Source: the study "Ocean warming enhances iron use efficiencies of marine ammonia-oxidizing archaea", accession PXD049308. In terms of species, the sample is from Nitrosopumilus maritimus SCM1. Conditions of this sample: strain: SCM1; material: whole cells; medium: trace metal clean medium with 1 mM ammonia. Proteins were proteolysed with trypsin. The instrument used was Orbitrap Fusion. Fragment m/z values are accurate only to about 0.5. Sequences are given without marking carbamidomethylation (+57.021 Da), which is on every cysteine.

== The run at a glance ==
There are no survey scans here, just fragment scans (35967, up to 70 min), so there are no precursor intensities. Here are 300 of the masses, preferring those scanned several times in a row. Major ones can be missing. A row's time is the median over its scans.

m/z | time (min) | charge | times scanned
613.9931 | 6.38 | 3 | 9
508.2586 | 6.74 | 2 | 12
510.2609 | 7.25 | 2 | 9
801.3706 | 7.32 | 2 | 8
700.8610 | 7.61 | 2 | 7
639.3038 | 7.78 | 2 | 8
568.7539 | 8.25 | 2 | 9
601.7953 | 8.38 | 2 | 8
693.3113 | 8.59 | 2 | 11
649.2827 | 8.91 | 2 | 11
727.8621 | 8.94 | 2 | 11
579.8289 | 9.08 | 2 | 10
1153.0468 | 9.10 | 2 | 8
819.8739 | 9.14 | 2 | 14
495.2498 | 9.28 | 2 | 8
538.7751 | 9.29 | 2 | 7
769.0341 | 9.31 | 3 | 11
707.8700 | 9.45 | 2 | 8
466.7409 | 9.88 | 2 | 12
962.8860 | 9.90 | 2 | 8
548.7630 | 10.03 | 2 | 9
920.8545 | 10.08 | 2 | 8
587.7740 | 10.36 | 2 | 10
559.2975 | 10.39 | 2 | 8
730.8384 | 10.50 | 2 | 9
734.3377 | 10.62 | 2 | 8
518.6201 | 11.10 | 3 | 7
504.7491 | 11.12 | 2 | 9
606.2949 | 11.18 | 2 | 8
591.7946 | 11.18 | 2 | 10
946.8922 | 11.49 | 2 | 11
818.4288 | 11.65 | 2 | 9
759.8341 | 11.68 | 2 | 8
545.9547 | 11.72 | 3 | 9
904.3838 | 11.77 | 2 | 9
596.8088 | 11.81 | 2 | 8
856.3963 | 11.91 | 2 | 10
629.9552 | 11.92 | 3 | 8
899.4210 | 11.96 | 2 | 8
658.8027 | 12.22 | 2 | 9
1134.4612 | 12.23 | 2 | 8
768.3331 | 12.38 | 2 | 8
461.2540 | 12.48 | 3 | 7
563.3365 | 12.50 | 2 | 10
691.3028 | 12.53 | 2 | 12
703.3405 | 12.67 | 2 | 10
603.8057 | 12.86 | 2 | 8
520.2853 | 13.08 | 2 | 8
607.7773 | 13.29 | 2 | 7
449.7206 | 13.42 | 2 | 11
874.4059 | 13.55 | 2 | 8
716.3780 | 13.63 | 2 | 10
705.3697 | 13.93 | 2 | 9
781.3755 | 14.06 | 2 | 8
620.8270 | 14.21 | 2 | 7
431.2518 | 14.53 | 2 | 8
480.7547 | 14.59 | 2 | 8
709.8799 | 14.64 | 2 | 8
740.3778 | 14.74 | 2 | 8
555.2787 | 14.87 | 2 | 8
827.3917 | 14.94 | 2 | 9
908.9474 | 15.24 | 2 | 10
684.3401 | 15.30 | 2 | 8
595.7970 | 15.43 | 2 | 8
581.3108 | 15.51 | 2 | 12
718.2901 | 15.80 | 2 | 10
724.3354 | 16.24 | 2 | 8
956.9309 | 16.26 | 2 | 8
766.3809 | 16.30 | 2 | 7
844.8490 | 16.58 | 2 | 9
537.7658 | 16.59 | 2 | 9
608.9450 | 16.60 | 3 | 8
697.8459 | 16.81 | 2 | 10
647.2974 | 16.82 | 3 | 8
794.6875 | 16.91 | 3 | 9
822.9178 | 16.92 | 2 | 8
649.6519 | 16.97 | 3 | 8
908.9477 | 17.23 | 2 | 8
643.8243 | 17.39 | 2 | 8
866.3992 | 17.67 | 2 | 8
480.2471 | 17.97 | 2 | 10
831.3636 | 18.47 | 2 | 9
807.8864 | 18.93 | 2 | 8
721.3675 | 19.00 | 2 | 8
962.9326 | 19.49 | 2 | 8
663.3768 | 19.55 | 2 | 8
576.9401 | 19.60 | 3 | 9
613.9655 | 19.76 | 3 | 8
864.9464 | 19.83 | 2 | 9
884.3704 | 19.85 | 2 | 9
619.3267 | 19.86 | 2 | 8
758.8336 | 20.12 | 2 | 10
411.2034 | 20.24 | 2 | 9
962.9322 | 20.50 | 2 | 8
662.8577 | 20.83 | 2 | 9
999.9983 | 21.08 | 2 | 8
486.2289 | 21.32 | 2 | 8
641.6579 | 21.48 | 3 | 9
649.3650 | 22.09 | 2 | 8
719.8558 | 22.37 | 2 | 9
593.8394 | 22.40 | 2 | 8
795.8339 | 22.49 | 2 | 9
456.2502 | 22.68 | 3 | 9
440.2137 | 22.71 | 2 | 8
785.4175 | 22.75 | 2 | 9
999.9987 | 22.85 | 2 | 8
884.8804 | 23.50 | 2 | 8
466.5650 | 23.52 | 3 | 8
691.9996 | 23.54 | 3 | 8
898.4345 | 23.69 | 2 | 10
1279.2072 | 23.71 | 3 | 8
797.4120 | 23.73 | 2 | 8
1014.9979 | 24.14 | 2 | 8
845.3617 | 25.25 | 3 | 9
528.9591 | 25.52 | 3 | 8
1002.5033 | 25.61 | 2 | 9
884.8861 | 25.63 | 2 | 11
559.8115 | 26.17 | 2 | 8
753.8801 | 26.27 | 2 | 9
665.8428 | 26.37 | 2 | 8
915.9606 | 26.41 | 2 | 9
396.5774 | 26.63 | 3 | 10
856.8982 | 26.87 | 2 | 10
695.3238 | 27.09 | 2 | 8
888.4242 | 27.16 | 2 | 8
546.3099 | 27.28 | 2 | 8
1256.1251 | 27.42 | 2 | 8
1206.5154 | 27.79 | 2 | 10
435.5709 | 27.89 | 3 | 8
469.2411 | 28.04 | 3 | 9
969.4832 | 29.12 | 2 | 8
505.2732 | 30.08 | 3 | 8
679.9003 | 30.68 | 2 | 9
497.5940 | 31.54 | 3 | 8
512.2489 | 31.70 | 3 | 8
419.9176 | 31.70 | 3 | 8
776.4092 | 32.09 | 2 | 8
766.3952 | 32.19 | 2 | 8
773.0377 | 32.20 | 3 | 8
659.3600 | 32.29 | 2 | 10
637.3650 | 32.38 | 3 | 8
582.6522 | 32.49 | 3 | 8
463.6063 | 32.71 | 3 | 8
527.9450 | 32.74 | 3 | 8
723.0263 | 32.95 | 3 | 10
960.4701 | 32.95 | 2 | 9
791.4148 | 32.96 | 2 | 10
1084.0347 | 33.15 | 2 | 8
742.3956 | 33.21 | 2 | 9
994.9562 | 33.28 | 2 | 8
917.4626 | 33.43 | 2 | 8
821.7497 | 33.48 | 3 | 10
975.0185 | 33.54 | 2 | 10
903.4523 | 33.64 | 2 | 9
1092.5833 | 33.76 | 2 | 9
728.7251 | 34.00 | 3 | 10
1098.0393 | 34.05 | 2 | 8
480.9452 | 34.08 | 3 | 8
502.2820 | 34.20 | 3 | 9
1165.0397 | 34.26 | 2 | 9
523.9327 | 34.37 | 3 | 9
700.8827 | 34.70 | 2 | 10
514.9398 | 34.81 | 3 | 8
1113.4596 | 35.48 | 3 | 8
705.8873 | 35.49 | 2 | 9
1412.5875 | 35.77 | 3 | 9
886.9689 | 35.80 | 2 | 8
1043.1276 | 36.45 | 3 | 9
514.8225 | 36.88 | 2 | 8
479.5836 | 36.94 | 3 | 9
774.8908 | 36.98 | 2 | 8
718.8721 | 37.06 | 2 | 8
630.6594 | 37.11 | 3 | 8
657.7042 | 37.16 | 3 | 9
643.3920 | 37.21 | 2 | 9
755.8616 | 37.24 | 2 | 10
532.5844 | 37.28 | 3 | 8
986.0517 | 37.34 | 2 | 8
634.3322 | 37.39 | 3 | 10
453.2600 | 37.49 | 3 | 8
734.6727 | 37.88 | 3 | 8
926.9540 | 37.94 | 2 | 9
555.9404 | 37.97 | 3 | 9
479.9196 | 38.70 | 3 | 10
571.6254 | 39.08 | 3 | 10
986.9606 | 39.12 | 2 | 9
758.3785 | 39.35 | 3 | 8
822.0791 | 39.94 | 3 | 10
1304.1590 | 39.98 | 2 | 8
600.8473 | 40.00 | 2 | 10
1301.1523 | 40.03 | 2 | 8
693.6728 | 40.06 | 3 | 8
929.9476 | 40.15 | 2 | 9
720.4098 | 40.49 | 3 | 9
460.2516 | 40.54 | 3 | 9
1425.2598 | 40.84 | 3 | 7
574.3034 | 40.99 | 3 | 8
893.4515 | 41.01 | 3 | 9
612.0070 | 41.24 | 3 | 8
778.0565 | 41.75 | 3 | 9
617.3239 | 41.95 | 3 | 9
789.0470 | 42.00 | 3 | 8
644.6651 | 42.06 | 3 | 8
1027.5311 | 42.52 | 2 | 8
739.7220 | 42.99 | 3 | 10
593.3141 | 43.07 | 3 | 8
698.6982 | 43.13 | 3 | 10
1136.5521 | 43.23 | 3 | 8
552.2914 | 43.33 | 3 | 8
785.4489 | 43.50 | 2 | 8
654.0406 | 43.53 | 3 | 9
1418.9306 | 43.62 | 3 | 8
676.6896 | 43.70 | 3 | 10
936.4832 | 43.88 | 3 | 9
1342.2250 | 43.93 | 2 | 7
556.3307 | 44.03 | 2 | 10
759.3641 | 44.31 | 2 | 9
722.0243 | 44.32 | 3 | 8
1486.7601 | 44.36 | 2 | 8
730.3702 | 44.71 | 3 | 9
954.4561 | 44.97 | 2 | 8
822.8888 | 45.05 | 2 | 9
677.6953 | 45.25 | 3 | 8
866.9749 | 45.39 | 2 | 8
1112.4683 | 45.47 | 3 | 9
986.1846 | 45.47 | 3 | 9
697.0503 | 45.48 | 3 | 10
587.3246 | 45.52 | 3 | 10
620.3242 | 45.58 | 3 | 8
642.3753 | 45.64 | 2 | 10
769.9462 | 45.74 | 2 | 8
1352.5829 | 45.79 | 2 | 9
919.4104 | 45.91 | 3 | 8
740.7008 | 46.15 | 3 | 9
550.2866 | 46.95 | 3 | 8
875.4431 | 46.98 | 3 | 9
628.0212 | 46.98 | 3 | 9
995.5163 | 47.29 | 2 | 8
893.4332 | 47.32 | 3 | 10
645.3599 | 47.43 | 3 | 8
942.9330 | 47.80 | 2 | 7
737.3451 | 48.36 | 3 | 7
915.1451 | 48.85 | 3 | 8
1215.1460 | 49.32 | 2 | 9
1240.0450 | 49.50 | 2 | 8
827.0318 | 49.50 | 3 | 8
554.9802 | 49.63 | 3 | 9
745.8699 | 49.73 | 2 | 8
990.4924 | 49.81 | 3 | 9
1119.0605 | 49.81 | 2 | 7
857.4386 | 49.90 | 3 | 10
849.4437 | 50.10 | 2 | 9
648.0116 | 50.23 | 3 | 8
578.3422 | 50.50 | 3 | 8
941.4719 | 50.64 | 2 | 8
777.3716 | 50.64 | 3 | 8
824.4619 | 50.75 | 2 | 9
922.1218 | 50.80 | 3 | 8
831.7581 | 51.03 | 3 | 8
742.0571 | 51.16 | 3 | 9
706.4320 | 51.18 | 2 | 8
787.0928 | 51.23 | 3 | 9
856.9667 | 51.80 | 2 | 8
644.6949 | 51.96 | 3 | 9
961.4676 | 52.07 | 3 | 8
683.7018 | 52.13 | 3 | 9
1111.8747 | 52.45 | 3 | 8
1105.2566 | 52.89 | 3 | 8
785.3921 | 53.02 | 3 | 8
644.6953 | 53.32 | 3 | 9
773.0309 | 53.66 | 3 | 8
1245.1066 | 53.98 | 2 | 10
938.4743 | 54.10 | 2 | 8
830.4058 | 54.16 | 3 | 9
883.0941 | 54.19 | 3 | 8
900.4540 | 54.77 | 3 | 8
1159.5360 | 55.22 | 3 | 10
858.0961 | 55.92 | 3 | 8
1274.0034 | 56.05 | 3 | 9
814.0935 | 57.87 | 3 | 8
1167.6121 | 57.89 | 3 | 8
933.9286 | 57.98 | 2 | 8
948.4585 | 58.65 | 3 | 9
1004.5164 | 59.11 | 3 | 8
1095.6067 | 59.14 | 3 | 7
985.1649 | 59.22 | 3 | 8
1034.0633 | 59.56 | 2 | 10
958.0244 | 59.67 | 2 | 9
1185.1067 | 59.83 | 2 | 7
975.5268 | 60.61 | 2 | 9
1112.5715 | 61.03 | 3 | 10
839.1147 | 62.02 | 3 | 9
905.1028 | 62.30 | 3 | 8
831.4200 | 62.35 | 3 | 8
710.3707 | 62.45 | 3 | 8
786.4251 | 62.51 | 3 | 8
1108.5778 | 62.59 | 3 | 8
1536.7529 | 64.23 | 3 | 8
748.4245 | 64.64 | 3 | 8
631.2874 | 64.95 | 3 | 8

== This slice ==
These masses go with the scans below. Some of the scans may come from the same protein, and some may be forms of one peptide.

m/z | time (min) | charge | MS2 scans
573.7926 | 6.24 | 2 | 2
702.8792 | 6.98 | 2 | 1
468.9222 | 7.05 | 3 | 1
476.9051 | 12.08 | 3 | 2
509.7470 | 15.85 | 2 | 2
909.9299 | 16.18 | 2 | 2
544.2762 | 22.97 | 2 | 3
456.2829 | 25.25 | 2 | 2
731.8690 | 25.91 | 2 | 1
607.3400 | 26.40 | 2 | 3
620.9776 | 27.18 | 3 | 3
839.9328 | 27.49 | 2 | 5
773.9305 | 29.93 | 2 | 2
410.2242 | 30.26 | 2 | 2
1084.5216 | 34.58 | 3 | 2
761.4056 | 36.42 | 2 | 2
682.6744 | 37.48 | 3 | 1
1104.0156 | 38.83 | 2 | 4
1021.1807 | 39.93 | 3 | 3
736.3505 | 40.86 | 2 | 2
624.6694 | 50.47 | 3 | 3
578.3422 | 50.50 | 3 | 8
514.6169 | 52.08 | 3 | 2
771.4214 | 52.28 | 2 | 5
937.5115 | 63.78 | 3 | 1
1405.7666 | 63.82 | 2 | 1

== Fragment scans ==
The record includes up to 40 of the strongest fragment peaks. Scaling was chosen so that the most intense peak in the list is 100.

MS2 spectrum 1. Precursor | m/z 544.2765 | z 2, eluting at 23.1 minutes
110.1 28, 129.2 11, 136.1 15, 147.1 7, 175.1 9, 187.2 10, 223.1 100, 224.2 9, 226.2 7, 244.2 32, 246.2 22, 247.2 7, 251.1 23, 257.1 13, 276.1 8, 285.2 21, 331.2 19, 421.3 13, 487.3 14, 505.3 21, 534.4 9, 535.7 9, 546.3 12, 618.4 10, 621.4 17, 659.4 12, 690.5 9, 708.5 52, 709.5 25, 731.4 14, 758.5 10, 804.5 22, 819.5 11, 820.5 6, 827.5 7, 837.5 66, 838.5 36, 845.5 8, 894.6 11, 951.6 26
Fragment assignments: 136.1 immonium Y, 175.1 y(1), 223.1 a(2), 251.1 b(2), 257.1 y(2)-17, 421.3 y(3), 534.4 y(4), 621.4 y(5), 690.5 y(6)-18, 708.5 y(6), 709.5 y(6) isotope, 819.5 y(7)-18, 837.5 y(7), 838.5 y(7) isotope
Top hit: SYESSIFVR
Assignment confidence: 99%
Source protein: Citryl-CoA lyase (Nmar_1621, A9A639)

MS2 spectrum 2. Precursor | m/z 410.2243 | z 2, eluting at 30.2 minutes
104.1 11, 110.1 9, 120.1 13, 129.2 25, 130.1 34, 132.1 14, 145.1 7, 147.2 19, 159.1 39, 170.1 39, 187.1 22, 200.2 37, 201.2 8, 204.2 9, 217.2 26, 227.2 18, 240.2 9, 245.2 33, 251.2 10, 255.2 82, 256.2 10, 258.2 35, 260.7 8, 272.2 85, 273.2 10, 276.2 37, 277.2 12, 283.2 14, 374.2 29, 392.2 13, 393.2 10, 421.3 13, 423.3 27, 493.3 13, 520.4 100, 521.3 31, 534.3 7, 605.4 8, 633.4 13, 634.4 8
Fragment assignments: -
Top hit: not identified

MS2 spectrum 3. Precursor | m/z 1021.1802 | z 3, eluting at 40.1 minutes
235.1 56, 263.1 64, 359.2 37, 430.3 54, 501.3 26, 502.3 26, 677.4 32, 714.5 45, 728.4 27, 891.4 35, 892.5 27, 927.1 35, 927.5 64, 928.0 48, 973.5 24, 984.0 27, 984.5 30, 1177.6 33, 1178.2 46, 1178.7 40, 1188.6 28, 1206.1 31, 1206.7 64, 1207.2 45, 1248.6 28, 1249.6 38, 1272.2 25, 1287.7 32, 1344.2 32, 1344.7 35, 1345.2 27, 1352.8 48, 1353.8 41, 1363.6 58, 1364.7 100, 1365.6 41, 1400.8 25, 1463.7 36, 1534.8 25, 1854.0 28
Fragment assignments: 235.1 a(2), 263.1 b(2), 714.5 y(6), 927.1 y(17)^2+, 1177.6 y(22)^2+, 1206.1 y(23)^2+, 1352.8 y(12), 1353.8 y(12) isotope
Top hit: YVIGSMGPSGFLPSSNDPDLGQKPLDEIK
Assignment confidence: 90%
Source protein: methionine synthase (Nmar_1268, A9A1I5)

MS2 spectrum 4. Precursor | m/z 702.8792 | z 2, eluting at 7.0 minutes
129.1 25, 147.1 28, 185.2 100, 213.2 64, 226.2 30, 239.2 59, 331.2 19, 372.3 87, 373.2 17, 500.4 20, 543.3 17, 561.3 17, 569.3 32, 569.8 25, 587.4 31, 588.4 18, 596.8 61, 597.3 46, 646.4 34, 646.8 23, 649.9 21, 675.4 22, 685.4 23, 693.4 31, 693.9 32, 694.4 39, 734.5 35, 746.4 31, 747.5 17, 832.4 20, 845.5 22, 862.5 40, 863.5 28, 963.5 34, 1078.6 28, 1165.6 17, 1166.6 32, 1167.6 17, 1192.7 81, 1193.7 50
Fragment assignments: 129.1 y(1)-18, 147.1 y(1), 185.2 a(2), 213.2 b(2), 372.3 y(3), 373.2 y(3) isotope, 500.4 y(4), 543.3 b(5), 587.4 y(5), 596.8 y(10)^2+, 646.4 y(11)^2+, 693.9 prec-18^2+, 734.5 y(6), 845.5 y(7)-17, 862.5 y(7), 863.5 y(7) isotope, 963.5 y(8), 1078.6 y(9), 1192.7 y(10), 1193.7 y(10) isotope
Top hit: IVNDTQFSKPQK
Assignment confidence: 99%
Source protein: AMP-dependent synthetase and ligase (Nmar_0141, A9A1S0)

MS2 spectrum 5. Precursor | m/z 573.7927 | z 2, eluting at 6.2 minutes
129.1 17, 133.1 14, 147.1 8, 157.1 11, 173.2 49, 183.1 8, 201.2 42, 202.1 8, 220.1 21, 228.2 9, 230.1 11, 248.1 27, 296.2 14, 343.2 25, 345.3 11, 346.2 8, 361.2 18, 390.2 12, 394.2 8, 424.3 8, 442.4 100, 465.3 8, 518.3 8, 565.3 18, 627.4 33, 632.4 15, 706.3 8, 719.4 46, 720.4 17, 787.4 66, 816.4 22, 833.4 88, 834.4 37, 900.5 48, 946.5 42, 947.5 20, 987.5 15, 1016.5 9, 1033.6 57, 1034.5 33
Fragment assignments: 129.1 y(1)-18, 147.1 y(1), 173.2 a(2), 183.1 b(2)-18, 201.2 b(2), 296.2 b(3)-18, 390.2 y(3), 518.3 y(4), 632.4 y(5), 719.4 y(6), 720.4 y(6) isotope, 816.4 y(7)-17, 833.4 y(7), 834.4 y(7) isotope, 946.5 y(8), 947.5 y(8) isotope, 1016.5 y(9)-17, 1033.6 y(9), 1034.5 y(9) isotope
Top hit: ISINSNQNEK
Assignment confidence: 99%
Source protein: Histidine kinase (Nmar_1247, A9A1G4)

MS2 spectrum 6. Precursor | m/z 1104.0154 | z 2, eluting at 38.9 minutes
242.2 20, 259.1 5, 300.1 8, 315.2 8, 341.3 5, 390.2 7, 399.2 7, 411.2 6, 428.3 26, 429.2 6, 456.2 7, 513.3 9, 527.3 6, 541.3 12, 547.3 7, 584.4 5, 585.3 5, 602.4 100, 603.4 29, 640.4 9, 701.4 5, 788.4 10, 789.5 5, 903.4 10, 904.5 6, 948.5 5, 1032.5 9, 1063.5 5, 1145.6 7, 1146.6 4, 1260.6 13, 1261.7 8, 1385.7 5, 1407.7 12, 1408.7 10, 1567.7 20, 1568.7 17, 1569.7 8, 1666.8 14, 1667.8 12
Fragment assignments: 242.2 b(2), 259.1 y(2)-17, 390.2 y(3), 411.2 b(4)-17, 428.3 b(4), 429.2 b(4) isotope, 513.3 a(5), 541.3 b(5), 584.4 y(5)-18, 585.3 y(5)-17, 602.4 y(5), 603.4 y(5) isotope, 640.4 b(6), 701.4 y(6), 788.4 y(7), 789.5 y(7) isotope, 903.4 y(8), 904.5 y(8) isotope, 1032.5 y(9), 1145.6 y(10), 1146.6 y(10) isotope, 1260.6 y(11), 1261.7 y(11) isotope, 1407.7 y(12), 1408.7 y(12) isotope, 1567.7 y(13), 1568.7 y(13) isotope, 1666.8 y(14), 1667.8 y(14) isotope
Top hit: LQADIVCFDLEDSVPDNEK
Assignment confidence: 99%
Source protein: Citryl-CoA lyase (Nmar_1621, A9A639)

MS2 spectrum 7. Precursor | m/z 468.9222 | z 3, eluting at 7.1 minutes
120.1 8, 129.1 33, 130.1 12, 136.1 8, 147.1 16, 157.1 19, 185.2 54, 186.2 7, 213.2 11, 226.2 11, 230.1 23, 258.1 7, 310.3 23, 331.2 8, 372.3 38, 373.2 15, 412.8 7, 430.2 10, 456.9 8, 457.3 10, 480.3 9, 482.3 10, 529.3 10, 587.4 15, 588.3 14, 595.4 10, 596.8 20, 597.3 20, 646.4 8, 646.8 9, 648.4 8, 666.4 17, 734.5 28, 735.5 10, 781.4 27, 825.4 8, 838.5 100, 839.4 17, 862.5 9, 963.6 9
Same neutral mass as scan 4, at another charge and at about the same time. Recurring here: that scan's y(1), y(3), y(5), y(6), y(7), y(8), y(10)^2+ and y(11)^2+.
Fragment assignments: 120.1 immonium F, 129.1 y(1)-18, 147.1 y(1), 185.2 a(2), 213.2 b(2), 258.1 y(2)-17, 310.3 b(3)-17, 372.3 y(3), 482.3 y(8)^2+ or y(4)-18, 587.4 y(5), 596.8 y(10)^2+, 646.4 y(11)^2+, 734.5 y(6), 735.5 y(6) isotope, 862.5 y(7), 963.6 y(8)
Top hit: IVNDTQFSKPQK
Assignment confidence: 99%
Source protein: AMP-dependent synthetase and ligase (Nmar_0141, A9A1S0)

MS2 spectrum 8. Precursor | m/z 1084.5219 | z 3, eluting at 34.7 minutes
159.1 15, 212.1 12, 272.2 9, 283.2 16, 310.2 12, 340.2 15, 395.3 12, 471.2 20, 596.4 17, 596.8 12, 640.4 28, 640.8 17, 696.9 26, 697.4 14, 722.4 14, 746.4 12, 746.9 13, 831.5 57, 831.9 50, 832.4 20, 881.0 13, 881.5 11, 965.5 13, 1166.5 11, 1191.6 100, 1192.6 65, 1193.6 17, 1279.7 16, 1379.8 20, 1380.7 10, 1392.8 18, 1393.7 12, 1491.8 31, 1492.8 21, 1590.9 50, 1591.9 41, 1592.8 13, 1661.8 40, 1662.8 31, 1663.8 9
Fragment assignments: 159.1 immonium W, 272.2 a(2), 283.2 b(2)-17, 310.2 y(2), 596.4 y(11)^2+, 640.4 b(10)^2+, 696.9 b(11)^2+, 722.4 y(7), 746.4 b(12)^2+, 831.5 y(16)^2+, 881.0 y(17)^2+, 965.5 y(9), 1166.5 b(9), 1191.6 y(11), 1192.6 y(11) isotope, 1279.7 b(10), 1379.8 y(13), 1380.7 y(13) isotope, 1392.8 b(11), 1393.7 b(11) isotope, 1491.8 b(12), 1492.8 b(12) isotope, 1590.9 b(13), 1591.9 b(13) isotope, 1661.8 y(16), 1662.8 y(16) isotope
Top hit: WLDEQNEHNILVVPNAGMPENEGGQAVYK
Assignment confidence: 90%
Source protein: methionine synthase (Nmar_1268, A9A1I5)

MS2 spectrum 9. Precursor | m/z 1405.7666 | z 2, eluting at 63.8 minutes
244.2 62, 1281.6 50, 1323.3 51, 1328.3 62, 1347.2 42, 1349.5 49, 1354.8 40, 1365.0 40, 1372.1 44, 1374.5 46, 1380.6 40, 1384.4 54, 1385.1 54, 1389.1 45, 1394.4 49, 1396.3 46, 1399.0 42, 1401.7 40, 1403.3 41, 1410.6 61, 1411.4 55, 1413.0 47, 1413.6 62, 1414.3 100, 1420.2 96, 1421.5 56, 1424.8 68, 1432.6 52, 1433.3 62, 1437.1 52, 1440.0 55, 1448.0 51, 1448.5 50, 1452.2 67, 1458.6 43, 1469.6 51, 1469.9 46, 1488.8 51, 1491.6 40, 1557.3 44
Fragment assignments: 244.2 y(2)
Top hit: TTPLNLSENSLNDLIQSSINSLVIPK
Assignment confidence: 60%
Source protein: Histidine kinase (Nmar_1247, A9A1G4), if the peptide is right

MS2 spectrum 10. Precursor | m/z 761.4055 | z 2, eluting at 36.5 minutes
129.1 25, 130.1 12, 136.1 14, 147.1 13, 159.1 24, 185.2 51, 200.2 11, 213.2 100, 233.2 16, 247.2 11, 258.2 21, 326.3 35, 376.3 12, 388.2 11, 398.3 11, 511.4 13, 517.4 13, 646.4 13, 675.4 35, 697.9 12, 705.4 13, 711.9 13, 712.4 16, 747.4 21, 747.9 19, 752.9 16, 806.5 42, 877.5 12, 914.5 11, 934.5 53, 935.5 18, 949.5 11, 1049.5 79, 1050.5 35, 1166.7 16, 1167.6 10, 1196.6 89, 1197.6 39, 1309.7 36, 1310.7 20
Fragment assignments: 129.1 y(1)-18, 147.1 y(1), 185.2 a(2), 213.2 b(2), 258.2 y(2)-17, 326.3 b(3), 388.2 y(3), 517.4 y(4), 646.4 y(12)-18^2+, 675.4 y(6), 711.9 y(13)^2+, 806.5 y(7), 877.5 y(8), 934.5 y(9), 935.5 y(9) isotope, 1049.5 y(10), 1050.5 y(10) isotope, 1196.6 y(11), 1197.6 y(11) isotope, 1309.7 y(12), 1310.7 y(12) isotope
Top hit: VLLFDGAMGTEIQK
Assignment confidence: 99%
Source protein: methionine synthase (Nmar_1268, A9A1I5)

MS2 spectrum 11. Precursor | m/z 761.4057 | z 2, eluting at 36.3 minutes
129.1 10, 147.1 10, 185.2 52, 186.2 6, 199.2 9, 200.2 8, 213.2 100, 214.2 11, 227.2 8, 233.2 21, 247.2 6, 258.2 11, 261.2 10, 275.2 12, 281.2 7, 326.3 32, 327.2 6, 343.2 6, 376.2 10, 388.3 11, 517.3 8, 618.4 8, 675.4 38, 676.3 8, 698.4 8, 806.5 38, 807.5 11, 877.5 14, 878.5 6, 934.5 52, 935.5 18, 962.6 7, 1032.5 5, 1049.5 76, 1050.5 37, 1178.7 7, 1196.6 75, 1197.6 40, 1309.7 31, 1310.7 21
Same precursor as scan 10 and at about the same time. The peaks in common include scan 10's y(4), y(6), y(7), y(8), y(9), y(10), y(11) and y(12).
Fragment assignments: 129.1 y(1)-18, 147.1 y(1), 185.2 a(2), 213.2 b(2), 258.2 y(2)-17, 275.2 y(2), 326.3 b(3), 388.3 y(3), 517.3 y(4), 618.4 y(5), 675.4 y(6), 676.3 y(6) isotope, 698.4 b(7)-18, 806.5 y(7), 807.5 y(7) isotope, 877.5 y(8), 878.5 y(8) isotope, 934.5 y(9), 935.5 y(9) isotope, 1032.5 y(10)-17, 1049.5 y(10), 1050.5 y(10) isotope, 1178.7 y(11)-18, 1196.6 y(11), 1197.6 y(11) isotope, 1309.7 y(12), 1310.7 y(12) isotope
Top hit: VLLFDGAMGTEIQK
Assignment confidence: 99%
Source protein: methionine synthase (Nmar_1268, A9A1I5)

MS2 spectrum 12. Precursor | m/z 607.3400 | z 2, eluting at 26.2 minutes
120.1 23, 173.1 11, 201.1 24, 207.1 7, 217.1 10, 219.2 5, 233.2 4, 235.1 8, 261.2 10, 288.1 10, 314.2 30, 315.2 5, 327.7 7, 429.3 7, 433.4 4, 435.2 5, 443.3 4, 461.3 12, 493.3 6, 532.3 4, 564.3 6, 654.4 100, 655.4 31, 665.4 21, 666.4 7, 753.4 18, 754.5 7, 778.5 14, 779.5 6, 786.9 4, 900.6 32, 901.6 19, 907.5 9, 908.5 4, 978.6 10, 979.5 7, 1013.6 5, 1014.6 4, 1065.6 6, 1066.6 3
Fragment assignments: 120.1 immonium F, 173.1 a(2), 201.1 b(2), 314.2 b(3), 327.7 y(6)^2+, 433.4 a(4), 443.3 b(4)-18, 461.3 b(4), 532.3 a(5), 654.4 y(6), 655.4 y(6) isotope, 753.4 y(7), 754.5 y(7) isotope, 900.6 y(8), 901.6 y(8) isotope, 1013.6 y(9)
Top hit: SLIFVPGNNPR
Assignment confidence: 99%
Source protein: Citryl-CoA lyase (Nmar_1621, A9A639)

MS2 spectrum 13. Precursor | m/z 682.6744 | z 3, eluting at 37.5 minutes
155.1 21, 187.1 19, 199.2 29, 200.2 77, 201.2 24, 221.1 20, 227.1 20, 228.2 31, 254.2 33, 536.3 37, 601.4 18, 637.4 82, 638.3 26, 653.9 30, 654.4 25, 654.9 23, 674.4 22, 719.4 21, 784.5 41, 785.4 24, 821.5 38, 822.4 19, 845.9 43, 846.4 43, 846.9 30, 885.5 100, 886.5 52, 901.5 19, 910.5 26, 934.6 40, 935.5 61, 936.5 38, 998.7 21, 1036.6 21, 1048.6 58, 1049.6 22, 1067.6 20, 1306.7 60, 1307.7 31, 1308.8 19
Fragment assignments: 187.1 y(2)-17, 200.2 a(2), 228.2 b(2), 536.3 y(6), 601.4 y(17)-18^3+ or y(17)-17^3+, 637.4 y(7), 638.3 y(7) isotope, 784.5 y(8), 785.4 y(8) isotope, 885.5 y(9), 886.5 y(9) isotope, 935.5 b(8), 936.5 b(8) isotope, 998.7 y(10), 1048.6 b(9), 1049.6 b(9) isotope
Top hit: NIDSDKDFLITFTSGSTGK
Assignment confidence: 90%
Source protein: AMP-dependent synthetase and ligase (Nmar_0141, A9A1S0)

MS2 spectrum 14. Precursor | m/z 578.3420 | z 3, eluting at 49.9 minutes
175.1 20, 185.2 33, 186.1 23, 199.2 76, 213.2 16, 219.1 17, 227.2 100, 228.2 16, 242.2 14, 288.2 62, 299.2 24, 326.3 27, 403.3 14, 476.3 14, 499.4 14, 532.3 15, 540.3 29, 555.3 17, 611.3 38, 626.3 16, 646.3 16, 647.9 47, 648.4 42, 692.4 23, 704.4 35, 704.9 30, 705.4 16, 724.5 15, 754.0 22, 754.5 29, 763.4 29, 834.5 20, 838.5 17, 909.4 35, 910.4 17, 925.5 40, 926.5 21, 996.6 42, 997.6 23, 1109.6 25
Fragment assignments: 175.1 y(1), 199.2 a(2), 227.2 b(2), 288.2 y(2), 326.3 b(3), 403.3 y(3), 540.3 y(4), 555.3 y(10)^2+, 611.3 y(5), 647.9 y(12)^2+, 704.4 y(13)^2+, 724.5 y(6), 754.0 y(14)^2+, 838.5 y(7), 925.5 y(8), 926.5 y(8) isotope, 996.6 y(9), 997.6 y(9) isotope, 1109.6 y(10)
Top hit: LLVIGQLASNIAHDIR
Assignment confidence: 99%
Source protein: Histidine kinase (Nmar_1247, A9A1G4)

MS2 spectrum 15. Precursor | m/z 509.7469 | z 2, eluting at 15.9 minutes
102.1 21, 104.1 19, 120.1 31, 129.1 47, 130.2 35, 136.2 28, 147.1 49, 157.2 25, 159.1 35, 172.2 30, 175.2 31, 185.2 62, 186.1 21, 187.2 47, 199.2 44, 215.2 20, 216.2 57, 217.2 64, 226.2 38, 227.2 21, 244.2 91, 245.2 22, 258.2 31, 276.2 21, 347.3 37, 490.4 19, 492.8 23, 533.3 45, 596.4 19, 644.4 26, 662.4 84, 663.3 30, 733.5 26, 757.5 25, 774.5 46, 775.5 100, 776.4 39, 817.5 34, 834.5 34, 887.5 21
Fragment assignments: 129.1 y(1)-18, 147.1 y(1), 159.1 immonium W, 216.2 a(2), 226.2 b(2)-18, 244.2 b(2), 276.2 y(2), 347.3 y(3), 533.3 y(4), 644.4 y(5)-18 or a(5), 662.4 y(5), 663.3 y(5) isotope, 757.5 y(6)-18, 775.5 y(6), 776.4 y(6) isotope, 887.5 y(7)-17
Top hit: NEIEWAEK
Assignment confidence: 99%
Source protein: Citryl-CoA lyase (Nmar_1621, A9A639)

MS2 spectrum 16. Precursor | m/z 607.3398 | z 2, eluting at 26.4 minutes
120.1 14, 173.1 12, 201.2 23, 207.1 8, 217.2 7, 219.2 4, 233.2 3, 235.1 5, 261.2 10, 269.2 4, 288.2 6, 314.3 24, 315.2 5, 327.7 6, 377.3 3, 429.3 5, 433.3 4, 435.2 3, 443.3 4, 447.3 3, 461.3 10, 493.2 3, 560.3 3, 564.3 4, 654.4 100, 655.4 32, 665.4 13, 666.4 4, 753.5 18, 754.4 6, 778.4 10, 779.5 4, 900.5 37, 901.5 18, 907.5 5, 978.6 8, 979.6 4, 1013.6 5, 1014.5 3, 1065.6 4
The same precursor as scan 12 and at about the same time. The peaks in common include that scan's b(2), b(3), b(4), y(6), y(6)^2+, y(7), y(8) and y(9).
Fragment assignments: 120.1 immonium F, 173.1 a(2), 201.2 b(2), 314.3 b(3), 327.7 y(6)^2+, 377.3 y(7)^2+, 433.3 a(4), 443.3 b(4)-18, 461.3 b(4), 560.3 b(5), 654.4 y(6), 655.4 y(6) isotope, 753.5 y(7), 754.4 y(7) isotope, 900.5 y(8), 901.5 y(8) isotope, 1013.6 y(9), 1014.5 y(9) isotope
Top hit: SLIFVPGNNPR
Assignment confidence: 99%
Source protein: Citryl-CoA lyase (Nmar_1621, A9A639)

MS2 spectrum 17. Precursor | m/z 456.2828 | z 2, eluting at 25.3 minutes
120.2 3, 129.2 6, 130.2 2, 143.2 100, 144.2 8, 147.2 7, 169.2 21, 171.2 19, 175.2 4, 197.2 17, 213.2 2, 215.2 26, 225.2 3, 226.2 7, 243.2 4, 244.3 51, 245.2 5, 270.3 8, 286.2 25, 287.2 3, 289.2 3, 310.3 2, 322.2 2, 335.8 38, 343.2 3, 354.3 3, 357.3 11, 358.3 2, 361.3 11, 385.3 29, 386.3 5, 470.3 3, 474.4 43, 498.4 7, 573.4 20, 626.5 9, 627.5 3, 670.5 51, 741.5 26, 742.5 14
Fragment assignments: 129.2 y(1)-18, 143.2 a(2), 147.2 y(1), 171.2 b(2), 226.2 y(2)-18, 244.3 y(2), 286.2 b(3), 343.2 b(4), 357.3 y(3), 358.3 y(3) isotope, 626.5 y(6), 627.5 y(6) isotope, 741.5 y(7), 742.5 y(7) isotope
Top hit: GIDGIVIPK
Assignment confidence: 99%
Source protein: Citryl-CoA lyase (Nmar_1621, A9A639)

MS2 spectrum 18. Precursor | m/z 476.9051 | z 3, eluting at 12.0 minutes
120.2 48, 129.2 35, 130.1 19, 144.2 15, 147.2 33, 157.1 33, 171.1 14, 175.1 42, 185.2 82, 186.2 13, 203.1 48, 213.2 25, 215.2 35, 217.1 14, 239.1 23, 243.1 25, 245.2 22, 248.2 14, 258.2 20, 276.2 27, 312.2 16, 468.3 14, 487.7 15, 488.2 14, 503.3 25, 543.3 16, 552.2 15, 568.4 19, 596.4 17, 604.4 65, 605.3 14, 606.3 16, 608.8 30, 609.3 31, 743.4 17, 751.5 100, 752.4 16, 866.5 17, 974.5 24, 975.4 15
Fragment assignments: 129.2 y(1)-18, 147.2 y(1), 185.2 a(2), 213.2 b(2), 258.2 y(2)-18, 276.2 y(2), 487.7 y(8)^2+, 543.3 y(9)-18^2+, 552.2 y(9)^2+, 568.4 b(10)-18^2+, 606.3 y(5), 608.8 y(10)^2+, 743.4 y(6), 974.5 y(8), 975.4 y(8) isotope
Top hit: LVIEACHQAMEK
Assignment confidence: 99%
Source protein: methionine synthase (Nmar_1268, A9A1I5)

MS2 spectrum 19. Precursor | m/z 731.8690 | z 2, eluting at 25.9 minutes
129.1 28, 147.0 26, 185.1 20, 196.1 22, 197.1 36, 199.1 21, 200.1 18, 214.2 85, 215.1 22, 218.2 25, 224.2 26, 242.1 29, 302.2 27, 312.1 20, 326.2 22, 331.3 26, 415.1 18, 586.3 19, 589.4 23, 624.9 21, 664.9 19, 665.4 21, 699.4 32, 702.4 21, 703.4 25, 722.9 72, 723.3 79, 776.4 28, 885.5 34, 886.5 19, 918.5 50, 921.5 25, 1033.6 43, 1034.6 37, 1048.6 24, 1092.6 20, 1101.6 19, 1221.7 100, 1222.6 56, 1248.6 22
Fragment assignments: 129.1 y(1)-18, 147.0 y(1), 214.2 a(2), 218.2 y(2), 224.2 b(2)-18, 242.1 b(2), 312.1 b(3)-17, 331.3 y(3), 589.4 y(5), 702.4 y(6), 722.9 prec-18^2+, 918.5 y(8), 1033.6 y(9), 1221.7 y(11), 1222.6 y(11) isotope
Top hit: QISTDSELEELAK
Assignment confidence: 99%
Source protein: Histidine triad (HIT) protein (Nmar_0883, A9A268)

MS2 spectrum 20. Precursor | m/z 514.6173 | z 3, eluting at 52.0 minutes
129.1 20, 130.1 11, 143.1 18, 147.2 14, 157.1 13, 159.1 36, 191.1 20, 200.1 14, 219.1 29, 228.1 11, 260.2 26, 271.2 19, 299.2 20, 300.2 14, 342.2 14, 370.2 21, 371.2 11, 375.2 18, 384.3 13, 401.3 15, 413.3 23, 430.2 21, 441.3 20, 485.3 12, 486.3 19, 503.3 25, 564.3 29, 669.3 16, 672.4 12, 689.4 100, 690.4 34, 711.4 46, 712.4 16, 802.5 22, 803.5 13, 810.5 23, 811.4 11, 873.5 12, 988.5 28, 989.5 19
Fragment assignments: 129.1 y(1)-18, 143.1 b(2), 147.2 y(1), 159.1 immonium W, 200.1 b(3), 260.2 y(2), 271.2 a(4), 299.2 b(4), 342.2 a(5), 370.2 b(5), 375.2 y(3), 413.3 a(6), 441.3 b(6), 485.3 y(4)-18, 503.3 y(4), 669.3 b(8), 689.4 y(5), 690.4 y(5) isotope, 802.5 y(6), 803.5 y(6) isotope, 873.5 y(7), 988.5 y(8), 989.5 y(8) isotope
Top hit: AAGVAAIDAIWQDLK
Assignment confidence: 99%
Source protein: Citryl-CoA lyase (Nmar_1621, A9A639)

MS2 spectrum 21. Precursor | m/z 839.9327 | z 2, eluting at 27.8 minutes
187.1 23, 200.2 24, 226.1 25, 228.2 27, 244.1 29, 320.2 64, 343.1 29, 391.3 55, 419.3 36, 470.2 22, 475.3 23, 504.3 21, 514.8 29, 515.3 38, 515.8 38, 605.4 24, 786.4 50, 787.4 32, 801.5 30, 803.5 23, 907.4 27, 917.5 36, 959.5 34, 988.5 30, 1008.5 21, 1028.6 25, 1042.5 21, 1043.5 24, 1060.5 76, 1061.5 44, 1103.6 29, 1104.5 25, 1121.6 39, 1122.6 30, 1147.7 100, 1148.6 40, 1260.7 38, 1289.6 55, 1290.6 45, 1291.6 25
Fragment assignments: 187.1 b(2)-18, 320.2 b(3), 419.3 b(4), 504.3 a(5), 605.4 y(5), 801.5 y(7), 959.5 y(9), 1042.5 y(10)-18, 1060.5 y(10), 1061.5 y(10) isotope, 1147.7 y(11), 1148.6 y(11) isotope, 1260.7 y(12)
Top hit: FGDVISTGTPVSIEEK
Assignment confidence: 90%
Source protein: Histidine kinase (Nmar_1247, A9A1G4)

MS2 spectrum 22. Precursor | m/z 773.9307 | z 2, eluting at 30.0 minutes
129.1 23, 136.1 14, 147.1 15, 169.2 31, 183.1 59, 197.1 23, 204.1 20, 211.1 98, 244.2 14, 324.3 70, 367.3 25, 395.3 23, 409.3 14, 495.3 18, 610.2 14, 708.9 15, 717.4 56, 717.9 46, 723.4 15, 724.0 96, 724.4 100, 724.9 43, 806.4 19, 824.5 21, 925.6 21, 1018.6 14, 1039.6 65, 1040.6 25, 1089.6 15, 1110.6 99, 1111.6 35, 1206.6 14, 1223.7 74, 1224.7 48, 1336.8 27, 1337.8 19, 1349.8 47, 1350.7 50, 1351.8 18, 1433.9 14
Fragment assignments: 129.1 y(1)-18, 136.1 immonium Y, 147.1 y(1), 183.1 a(2), 204.1 y(2), 211.1 b(2), 324.3 b(3), 367.3 y(3), 409.3 a(4), 495.3 y(4), 610.2 y(5), 717.4 y(13)^2+, 723.4 y(6) or b(7), 806.4 y(7)-18 or b(8)-18, 824.5 y(7), 925.6 y(8), 1039.6 y(9), 1040.6 y(9) isotope, 1110.6 y(10), 1111.6 y(10) isotope, 1206.6 y(11)-17, 1223.7 y(11), 1224.7 y(11) isotope, 1336.8 y(12), 1337.8 y(12) isotope, 1433.9 y(13)
Top hit: IPIIANTTLDQYGK
Assignment confidence: 99%
Source protein: methionine synthase (Nmar_1268, A9A1I5)

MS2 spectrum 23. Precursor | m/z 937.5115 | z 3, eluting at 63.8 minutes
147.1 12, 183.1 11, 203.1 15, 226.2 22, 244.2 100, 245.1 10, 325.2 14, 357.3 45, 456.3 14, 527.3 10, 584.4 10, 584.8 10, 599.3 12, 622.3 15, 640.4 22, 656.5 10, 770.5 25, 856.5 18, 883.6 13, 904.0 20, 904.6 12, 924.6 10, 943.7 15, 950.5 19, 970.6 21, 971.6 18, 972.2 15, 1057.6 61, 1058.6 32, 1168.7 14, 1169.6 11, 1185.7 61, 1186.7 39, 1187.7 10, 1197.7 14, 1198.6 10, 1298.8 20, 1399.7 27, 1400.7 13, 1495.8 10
Fragment assignments: 147.1 y(1), 203.1 b(2), 226.2 y(2)-18, 244.2 y(2), 357.3 y(3), 456.3 y(4), 527.3 b(5), 622.3 b(6)-18, 640.4 b(6), 656.5 y(6), 770.5 y(7), 856.5 b(8), 883.6 y(8), 970.6 b(9) or y(9), 1057.6 y(10), 1058.6 y(10) isotope, 1168.7 y(11)-17, 1169.6 y(11)-17 isotope, 1185.7 y(11), 1186.7 y(11) isotope, 1298.8 y(12), 1399.7 b(13), 1400.7 b(13) isotope, 1495.8 b(14)-17
Top hit: TTPLNLSENSLNDLIQSSINSLVIPK
Assignment confidence: 99%
Source protein: Histidine kinase (Nmar_1247, A9A1G4)

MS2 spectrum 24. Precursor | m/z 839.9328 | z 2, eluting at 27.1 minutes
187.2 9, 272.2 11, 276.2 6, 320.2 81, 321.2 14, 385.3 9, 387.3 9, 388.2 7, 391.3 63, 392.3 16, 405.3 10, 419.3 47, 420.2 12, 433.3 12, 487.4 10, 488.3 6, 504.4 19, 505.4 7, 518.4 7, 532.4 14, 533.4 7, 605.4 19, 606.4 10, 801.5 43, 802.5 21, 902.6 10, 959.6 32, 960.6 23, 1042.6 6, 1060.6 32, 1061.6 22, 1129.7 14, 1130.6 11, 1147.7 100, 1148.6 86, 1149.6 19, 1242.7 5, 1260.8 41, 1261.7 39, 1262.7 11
Same precursor as scan 21. Recurring here: scan 21's b(3), b(4), y(5), y(7), y(9), y(10), y(11) and y(12).
Fragment assignments: 187.2 b(2)-18, 276.2 y(2), 320.2 b(3), 387.3 y(3)-18, 391.3 a(4), 405.3 y(3), 419.3 b(4), 420.2 b(4) isotope, 504.4 a(5), 518.4 y(4), 532.4 b(5), 605.4 y(5), 606.4 y(5) isotope, 801.5 y(7), 802.5 y(7) isotope, 902.6 y(8), 959.6 y(9), 960.6 y(9) isotope, 1042.6 y(10)-18, 1060.6 y(10), 1061.6 y(10) isotope, 1129.7 y(11)-18, 1147.7 y(11), 1148.6 y(11) isotope, 1242.7 y(12)-18, 1260.8 y(12), 1261.7 y(12) isotope
Top hit: FGDVISTGTPVSIEEK
Assignment confidence: 99%
Source protein: Histidine kinase (Nmar_1247, A9A1G4)

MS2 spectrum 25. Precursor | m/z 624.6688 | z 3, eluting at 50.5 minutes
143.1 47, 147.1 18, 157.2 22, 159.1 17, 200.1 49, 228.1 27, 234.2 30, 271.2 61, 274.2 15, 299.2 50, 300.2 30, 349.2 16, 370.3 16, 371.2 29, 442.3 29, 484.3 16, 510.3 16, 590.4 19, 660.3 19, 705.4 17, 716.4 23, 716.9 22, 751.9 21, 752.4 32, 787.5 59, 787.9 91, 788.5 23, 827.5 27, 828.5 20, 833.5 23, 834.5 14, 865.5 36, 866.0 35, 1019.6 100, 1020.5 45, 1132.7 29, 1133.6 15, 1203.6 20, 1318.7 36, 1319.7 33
Relative to scan 20, the neutral mass is about 330.15 Da heavier. The peaks in common include that scan's b(2), b(3), b(4), b(5) and y(1). Moved by the same mass: scan 20's y(2) to 590.4 (y(5) here), y(3) to 705.4 (y(6) here), y(4) to 833.5 (y(7) here), y(5) to 1019.6 (y(8) here), y(6) to 1132.7 (y(9) here).
Fragment assignments: 143.1 b(2), 147.1 y(1), 159.1 immonium W, 200.1 b(3), 234.2 y(2), 271.2 a(4), 299.2 b(4), 349.2 y(3), 370.3 b(5), 510.3 y(8)^2+, 590.4 y(5), 705.4 y(6), 716.4 y(12)^2+, 752.4 y(13)^2+, 787.5 y(14)^2+, 833.5 y(7), 834.5 y(7) isotope, 865.5 y(16)^2+, 1019.6 y(8), 1020.5 y(8) isotope, 1132.7 y(9), 1133.6 y(9) isotope, 1203.6 y(10), 1318.7 y(11), 1319.7 y(11) isotope
Top hit: AAGVAAIDAIWQDLKDSK
Assignment confidence: 99%
Source protein: Citryl-CoA lyase (Nmar_1621, A9A639)

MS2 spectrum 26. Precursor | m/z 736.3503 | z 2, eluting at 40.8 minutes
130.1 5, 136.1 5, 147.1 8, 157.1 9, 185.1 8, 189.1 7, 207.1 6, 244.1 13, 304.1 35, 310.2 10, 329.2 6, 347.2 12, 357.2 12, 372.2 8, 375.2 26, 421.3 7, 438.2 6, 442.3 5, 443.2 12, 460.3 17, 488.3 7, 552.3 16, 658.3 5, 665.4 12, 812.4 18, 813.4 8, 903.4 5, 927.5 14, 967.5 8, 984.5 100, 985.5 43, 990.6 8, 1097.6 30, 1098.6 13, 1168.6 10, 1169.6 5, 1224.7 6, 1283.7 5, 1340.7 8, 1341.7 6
Fragment assignments: 130.1 y(1)-17, 136.1 immonium Y, 147.1 y(1), 189.1 b(2), 304.1 b(3), 310.2 y(2), 347.2 a(4), 357.2 b(4)-18, 375.2 b(4), 421.3 y(3)-17, 438.2 y(3), 460.3 a(5), 488.3 b(5), 552.3 y(4), 665.4 y(5), 812.4 y(6), 813.4 y(6) isotope, 903.4 b(9)-17, 927.5 y(7), 967.5 y(8)-17, 984.5 y(8), 985.5 y(8) isotope, 1097.6 y(9), 1098.6 y(9) isotope, 1168.6 y(10), 1169.6 y(10) isotope, 1283.7 y(11), 1340.7 y(12), 1341.7 y(12) isotope
Top hit: MGDALGDFLNQYK
Assignment confidence: 99%
Source protein: methionine synthase (Nmar_1268, A9A1I5)

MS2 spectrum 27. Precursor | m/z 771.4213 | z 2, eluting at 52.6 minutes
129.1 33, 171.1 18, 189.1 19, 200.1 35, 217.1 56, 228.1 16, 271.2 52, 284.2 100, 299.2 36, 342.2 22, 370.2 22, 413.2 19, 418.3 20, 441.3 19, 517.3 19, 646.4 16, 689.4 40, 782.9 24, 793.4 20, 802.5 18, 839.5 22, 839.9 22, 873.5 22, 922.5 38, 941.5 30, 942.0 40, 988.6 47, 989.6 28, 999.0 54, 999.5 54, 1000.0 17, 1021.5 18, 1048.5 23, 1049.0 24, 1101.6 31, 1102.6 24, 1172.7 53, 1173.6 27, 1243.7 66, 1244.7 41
The same neutral mass as scan 20, at another charge. Recurring here: that scan's b(3), b(4), b(5), b(6), y(5), y(6), y(7) and y(8).
Fragment assignments: 129.1 y(1)-18, 200.1 b(3), 271.2 a(4), 299.2 b(4), 342.2 a(5), 370.2 b(5), 413.2 a(6), 441.3 b(6), 689.4 y(5), 802.5 y(6), 873.5 y(7), 988.6 y(8), 989.6 y(8) isotope, 1101.6 y(9), 1102.6 y(9) isotope, 1172.7 y(10), 1173.6 y(10) isotope, 1243.7 y(11), 1244.7 y(11) isotope
Top hit: AAGVAAIDAIWQDLK
Assignment confidence: 99%
Source protein: Citryl-CoA lyase (Nmar_1621, A9A639)

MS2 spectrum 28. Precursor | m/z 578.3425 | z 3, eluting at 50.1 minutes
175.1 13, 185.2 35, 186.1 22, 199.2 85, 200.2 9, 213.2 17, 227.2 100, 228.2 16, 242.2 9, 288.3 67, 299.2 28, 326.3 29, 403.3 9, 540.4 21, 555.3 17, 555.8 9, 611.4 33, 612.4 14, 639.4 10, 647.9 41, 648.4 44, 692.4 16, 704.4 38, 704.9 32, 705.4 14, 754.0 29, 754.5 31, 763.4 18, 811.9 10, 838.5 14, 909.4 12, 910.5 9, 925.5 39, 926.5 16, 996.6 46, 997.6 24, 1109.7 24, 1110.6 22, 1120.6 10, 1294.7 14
Same precursor as scan 14 and at about the same time. The peaks in common include that scan's y(7), y(8), y(9), y(10), y(10)^2+, y(12)^2+, y(13)^2+ and y(14)^2+.
Fragment assignments: 175.1 y(1), 199.2 a(2), 227.2 b(2), 288.3 y(2), 326.3 b(3), 403.3 y(3), 540.4 y(4), 555.3 y(10)^2+, 611.4 y(5), 612.4 y(5) isotope, 647.9 y(12)^2+, 704.4 y(13)^2+, 754.0 y(14)^2+, 838.5 y(7), 925.5 y(8), 926.5 y(8) isotope, 996.6 y(9), 997.6 y(9) isotope, 1109.7 y(10), 1294.7 y(12)
Top hit: LLVIGQLASNIAHDIR
Assignment confidence: 99%
Source protein: Histidine kinase (Nmar_1247, A9A1G4)

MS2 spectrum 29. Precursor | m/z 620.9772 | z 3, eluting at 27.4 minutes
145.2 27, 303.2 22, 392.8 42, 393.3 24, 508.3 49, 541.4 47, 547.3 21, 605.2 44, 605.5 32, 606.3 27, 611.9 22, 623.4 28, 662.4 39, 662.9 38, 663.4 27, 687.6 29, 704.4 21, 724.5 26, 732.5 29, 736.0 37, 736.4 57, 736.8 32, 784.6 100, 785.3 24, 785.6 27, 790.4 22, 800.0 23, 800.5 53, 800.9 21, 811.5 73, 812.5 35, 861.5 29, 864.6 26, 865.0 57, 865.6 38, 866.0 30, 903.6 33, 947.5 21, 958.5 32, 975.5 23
Fragment assignments: 508.3 y(4), 623.4 y(5), 724.5 y(6), 790.4 b(8), 811.5 y(7), 812.5 y(7) isotope, 903.6 b(9), 958.5 y(8)
Top hit: AKPGYSGEIFSTDGIYR
Assignment confidence: 90%
Source protein: Histidine kinase (Nmar_1247, A9A1G4)

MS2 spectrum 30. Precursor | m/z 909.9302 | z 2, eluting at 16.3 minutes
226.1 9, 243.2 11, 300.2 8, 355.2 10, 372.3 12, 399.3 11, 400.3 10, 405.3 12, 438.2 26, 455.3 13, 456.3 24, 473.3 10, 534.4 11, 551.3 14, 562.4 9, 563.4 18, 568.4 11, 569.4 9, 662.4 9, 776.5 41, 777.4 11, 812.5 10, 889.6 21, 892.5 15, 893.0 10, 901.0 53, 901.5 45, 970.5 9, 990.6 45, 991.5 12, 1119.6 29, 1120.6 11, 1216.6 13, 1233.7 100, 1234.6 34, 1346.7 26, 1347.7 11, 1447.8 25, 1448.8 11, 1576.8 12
Fragment assignments: 226.1 b(2)-17, 243.2 b(2), 355.2 b(3)-17, 372.3 b(3), 405.3 y(3), 455.3 b(4)-18, 456.3 b(4)-17, 473.3 b(4), 534.4 y(4), 551.3 y(9)-18^2+, 568.4 b(5)-18, 662.4 y(5), 776.5 y(6), 777.4 y(6) isotope, 812.5 b(7)-17, 889.6 y(7), 901.0 prec-18^2+, 990.6 y(8), 991.5 y(8) isotope, 1119.6 y(9), 1120.6 y(9) isotope, 1216.6 y(10)-17, 1233.7 y(10), 1234.6 y(10) isotope, 1346.7 y(11), 1347.7 y(11) isotope, 1447.8 y(12), 1448.8 y(12) isotope, 1576.8 y(13)
Top hit: QNETINETINQETER
Assignment confidence: 99%
Source protein: Histidine kinase (Nmar_1247, A9A1G4)

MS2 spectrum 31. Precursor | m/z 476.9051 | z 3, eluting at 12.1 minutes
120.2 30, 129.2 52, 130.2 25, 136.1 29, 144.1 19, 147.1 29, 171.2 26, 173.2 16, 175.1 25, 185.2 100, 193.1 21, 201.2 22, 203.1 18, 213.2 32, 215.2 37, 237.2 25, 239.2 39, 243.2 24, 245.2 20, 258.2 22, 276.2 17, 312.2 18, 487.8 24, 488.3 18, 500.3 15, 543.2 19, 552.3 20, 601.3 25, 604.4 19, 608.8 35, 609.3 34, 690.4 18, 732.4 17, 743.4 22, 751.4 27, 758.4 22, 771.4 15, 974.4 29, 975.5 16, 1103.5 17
The same precursor as scan 18 and at about the same time. The peaks in common include that scan's b(2), y(1), y(2), y(6), y(8), y(8)^2+, y(9)^2+ and y(10)^2+.
Fragment assignments: 129.2 y(1)-18, 147.1 y(1), 185.2 a(2), 213.2 b(2), 258.2 y(2)-18, 276.2 y(2), 487.8 y(8)^2+, 543.2 y(9)-18^2+, 552.3 y(9)^2+, 608.8 y(10)^2+, 743.4 y(6), 974.4 y(8), 975.5 y(8) isotope, 1103.5 y(9)
Top hit: LVIEACHQAMEK
Assignment confidence: 99%
Source protein: methionine synthase (Nmar_1268, A9A1I5)

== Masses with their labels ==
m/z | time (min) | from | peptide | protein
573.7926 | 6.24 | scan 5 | ISINSNQNEK | Histidine kinase (A9A1G4)
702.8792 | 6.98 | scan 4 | IVNDTQFSKPQK | AMP-dependent synthetase and ligase (A9A1S0)
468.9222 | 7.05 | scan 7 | IVNDTQFSKPQK | AMP-dependent synthetase and ligase (A9A1S0)
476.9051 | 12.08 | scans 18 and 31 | LVIEACHQAMEK | methionine synthase (A9A1I5)
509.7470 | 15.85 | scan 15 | NEIEWAEK | Citryl-CoA lyase (A9A639)
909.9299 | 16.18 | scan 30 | QNETINETINQETER | Histidine kinase (A9A1G4)
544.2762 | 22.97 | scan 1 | SYESSIFVR | Citryl-CoA lyase (A9A639)
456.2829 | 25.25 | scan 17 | GIDGIVIPK | Citryl-CoA lyase (A9A639)
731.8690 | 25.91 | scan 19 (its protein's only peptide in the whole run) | QISTDSELEELAK | Histidine triad (HIT) protein (A9A268) (rests on one peptide)
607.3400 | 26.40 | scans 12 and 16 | SLIFVPGNNPR | Citryl-CoA lyase (A9A639)
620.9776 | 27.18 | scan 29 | AKPGYSGEIFSTDGIYR | Histidine kinase (A9A1G4)
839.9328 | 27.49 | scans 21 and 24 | FGDVISTGTPVSIEEK | Histidine kinase (A9A1G4)
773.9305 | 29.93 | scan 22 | IPIIANTTLDQYGK | methionine synthase (A9A1I5)
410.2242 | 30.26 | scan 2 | unlabelled | -
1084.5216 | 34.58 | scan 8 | WLDEQNEHNILVVPNAGMPENEGGQAVYK | methionine synthase (A9A1I5)
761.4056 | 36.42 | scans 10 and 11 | VLLFDGAMGTEIQK | methionine synthase (A9A1I5)
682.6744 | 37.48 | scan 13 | NIDSDKDFLITFTSGSTGK | AMP-dependent synthetase and ligase (A9A1S0)
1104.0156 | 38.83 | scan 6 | LQADIVCFDLEDSVPDNEK | Citryl-CoA lyase (A9A639)
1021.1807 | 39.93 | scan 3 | YVIGSMGPSGFLPSSNDPDLGQKPLDEIK | methionine synthase (A9A1I5)
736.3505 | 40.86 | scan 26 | MGDALGDFLNQYK | methionine synthase (A9A1I5)
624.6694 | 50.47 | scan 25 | AAGVAAIDAIWQDLKDSK | Citryl-CoA lyase (A9A639)
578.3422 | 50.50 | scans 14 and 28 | LLVIGQLASNIAHDIR | Histidine kinase (A9A1G4)
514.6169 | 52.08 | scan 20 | AAGVAAIDAIWQDLK | Citryl-CoA lyase (A9A639)
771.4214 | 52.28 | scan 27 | AAGVAAIDAIWQDLK | Citryl-CoA lyase (A9A639)
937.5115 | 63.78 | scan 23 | TTPLNLSENSLNDLIQSSINSLVIPK | Histidine kinase (A9A1G4)
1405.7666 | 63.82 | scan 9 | TTPLNLSENSLNDLIQSSINSLVIPK (uncertain) | Histidine kinase (A9A1G4), if the peptide is right

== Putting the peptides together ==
- Scans 1, 6, 12, 15, 16, 17, 20, 25 and 27: 7 peptides of Citryl-CoA lyase (Nmar_1621, A9A639). These scans cover residues 7-17, 25-43, 59-67, 87-95, 184-201 and 238-245 of its 284 residues.
- Scans 3, 8, 10, 11, 18, 22, 26 and 31: 6 peptides of methionine synthase (Nmar_1268, A9A1I5). These scans cover residues 15-28, 115-143, 174-185, 190-203, 242-270 and 276-288 of its 320 residues.
- Scans 4, 7 and 13: 2 peptides of AMP-dependent synthetase and ligase (Nmar_0141, A9A1S0). These scans cover residues 133-144 and 150-168 of its 485 residues.
- Scans 5, 14, 21, 23, 24, 28, 29 and 30: 6 peptides of Histidine kinase (Nmar_1247, A9A1G4). These scans cover residues 143-159, 261-276, 332-347, 363-377, 398-423 and 465-474 of its 546 residues. Scan 9 may belong here too.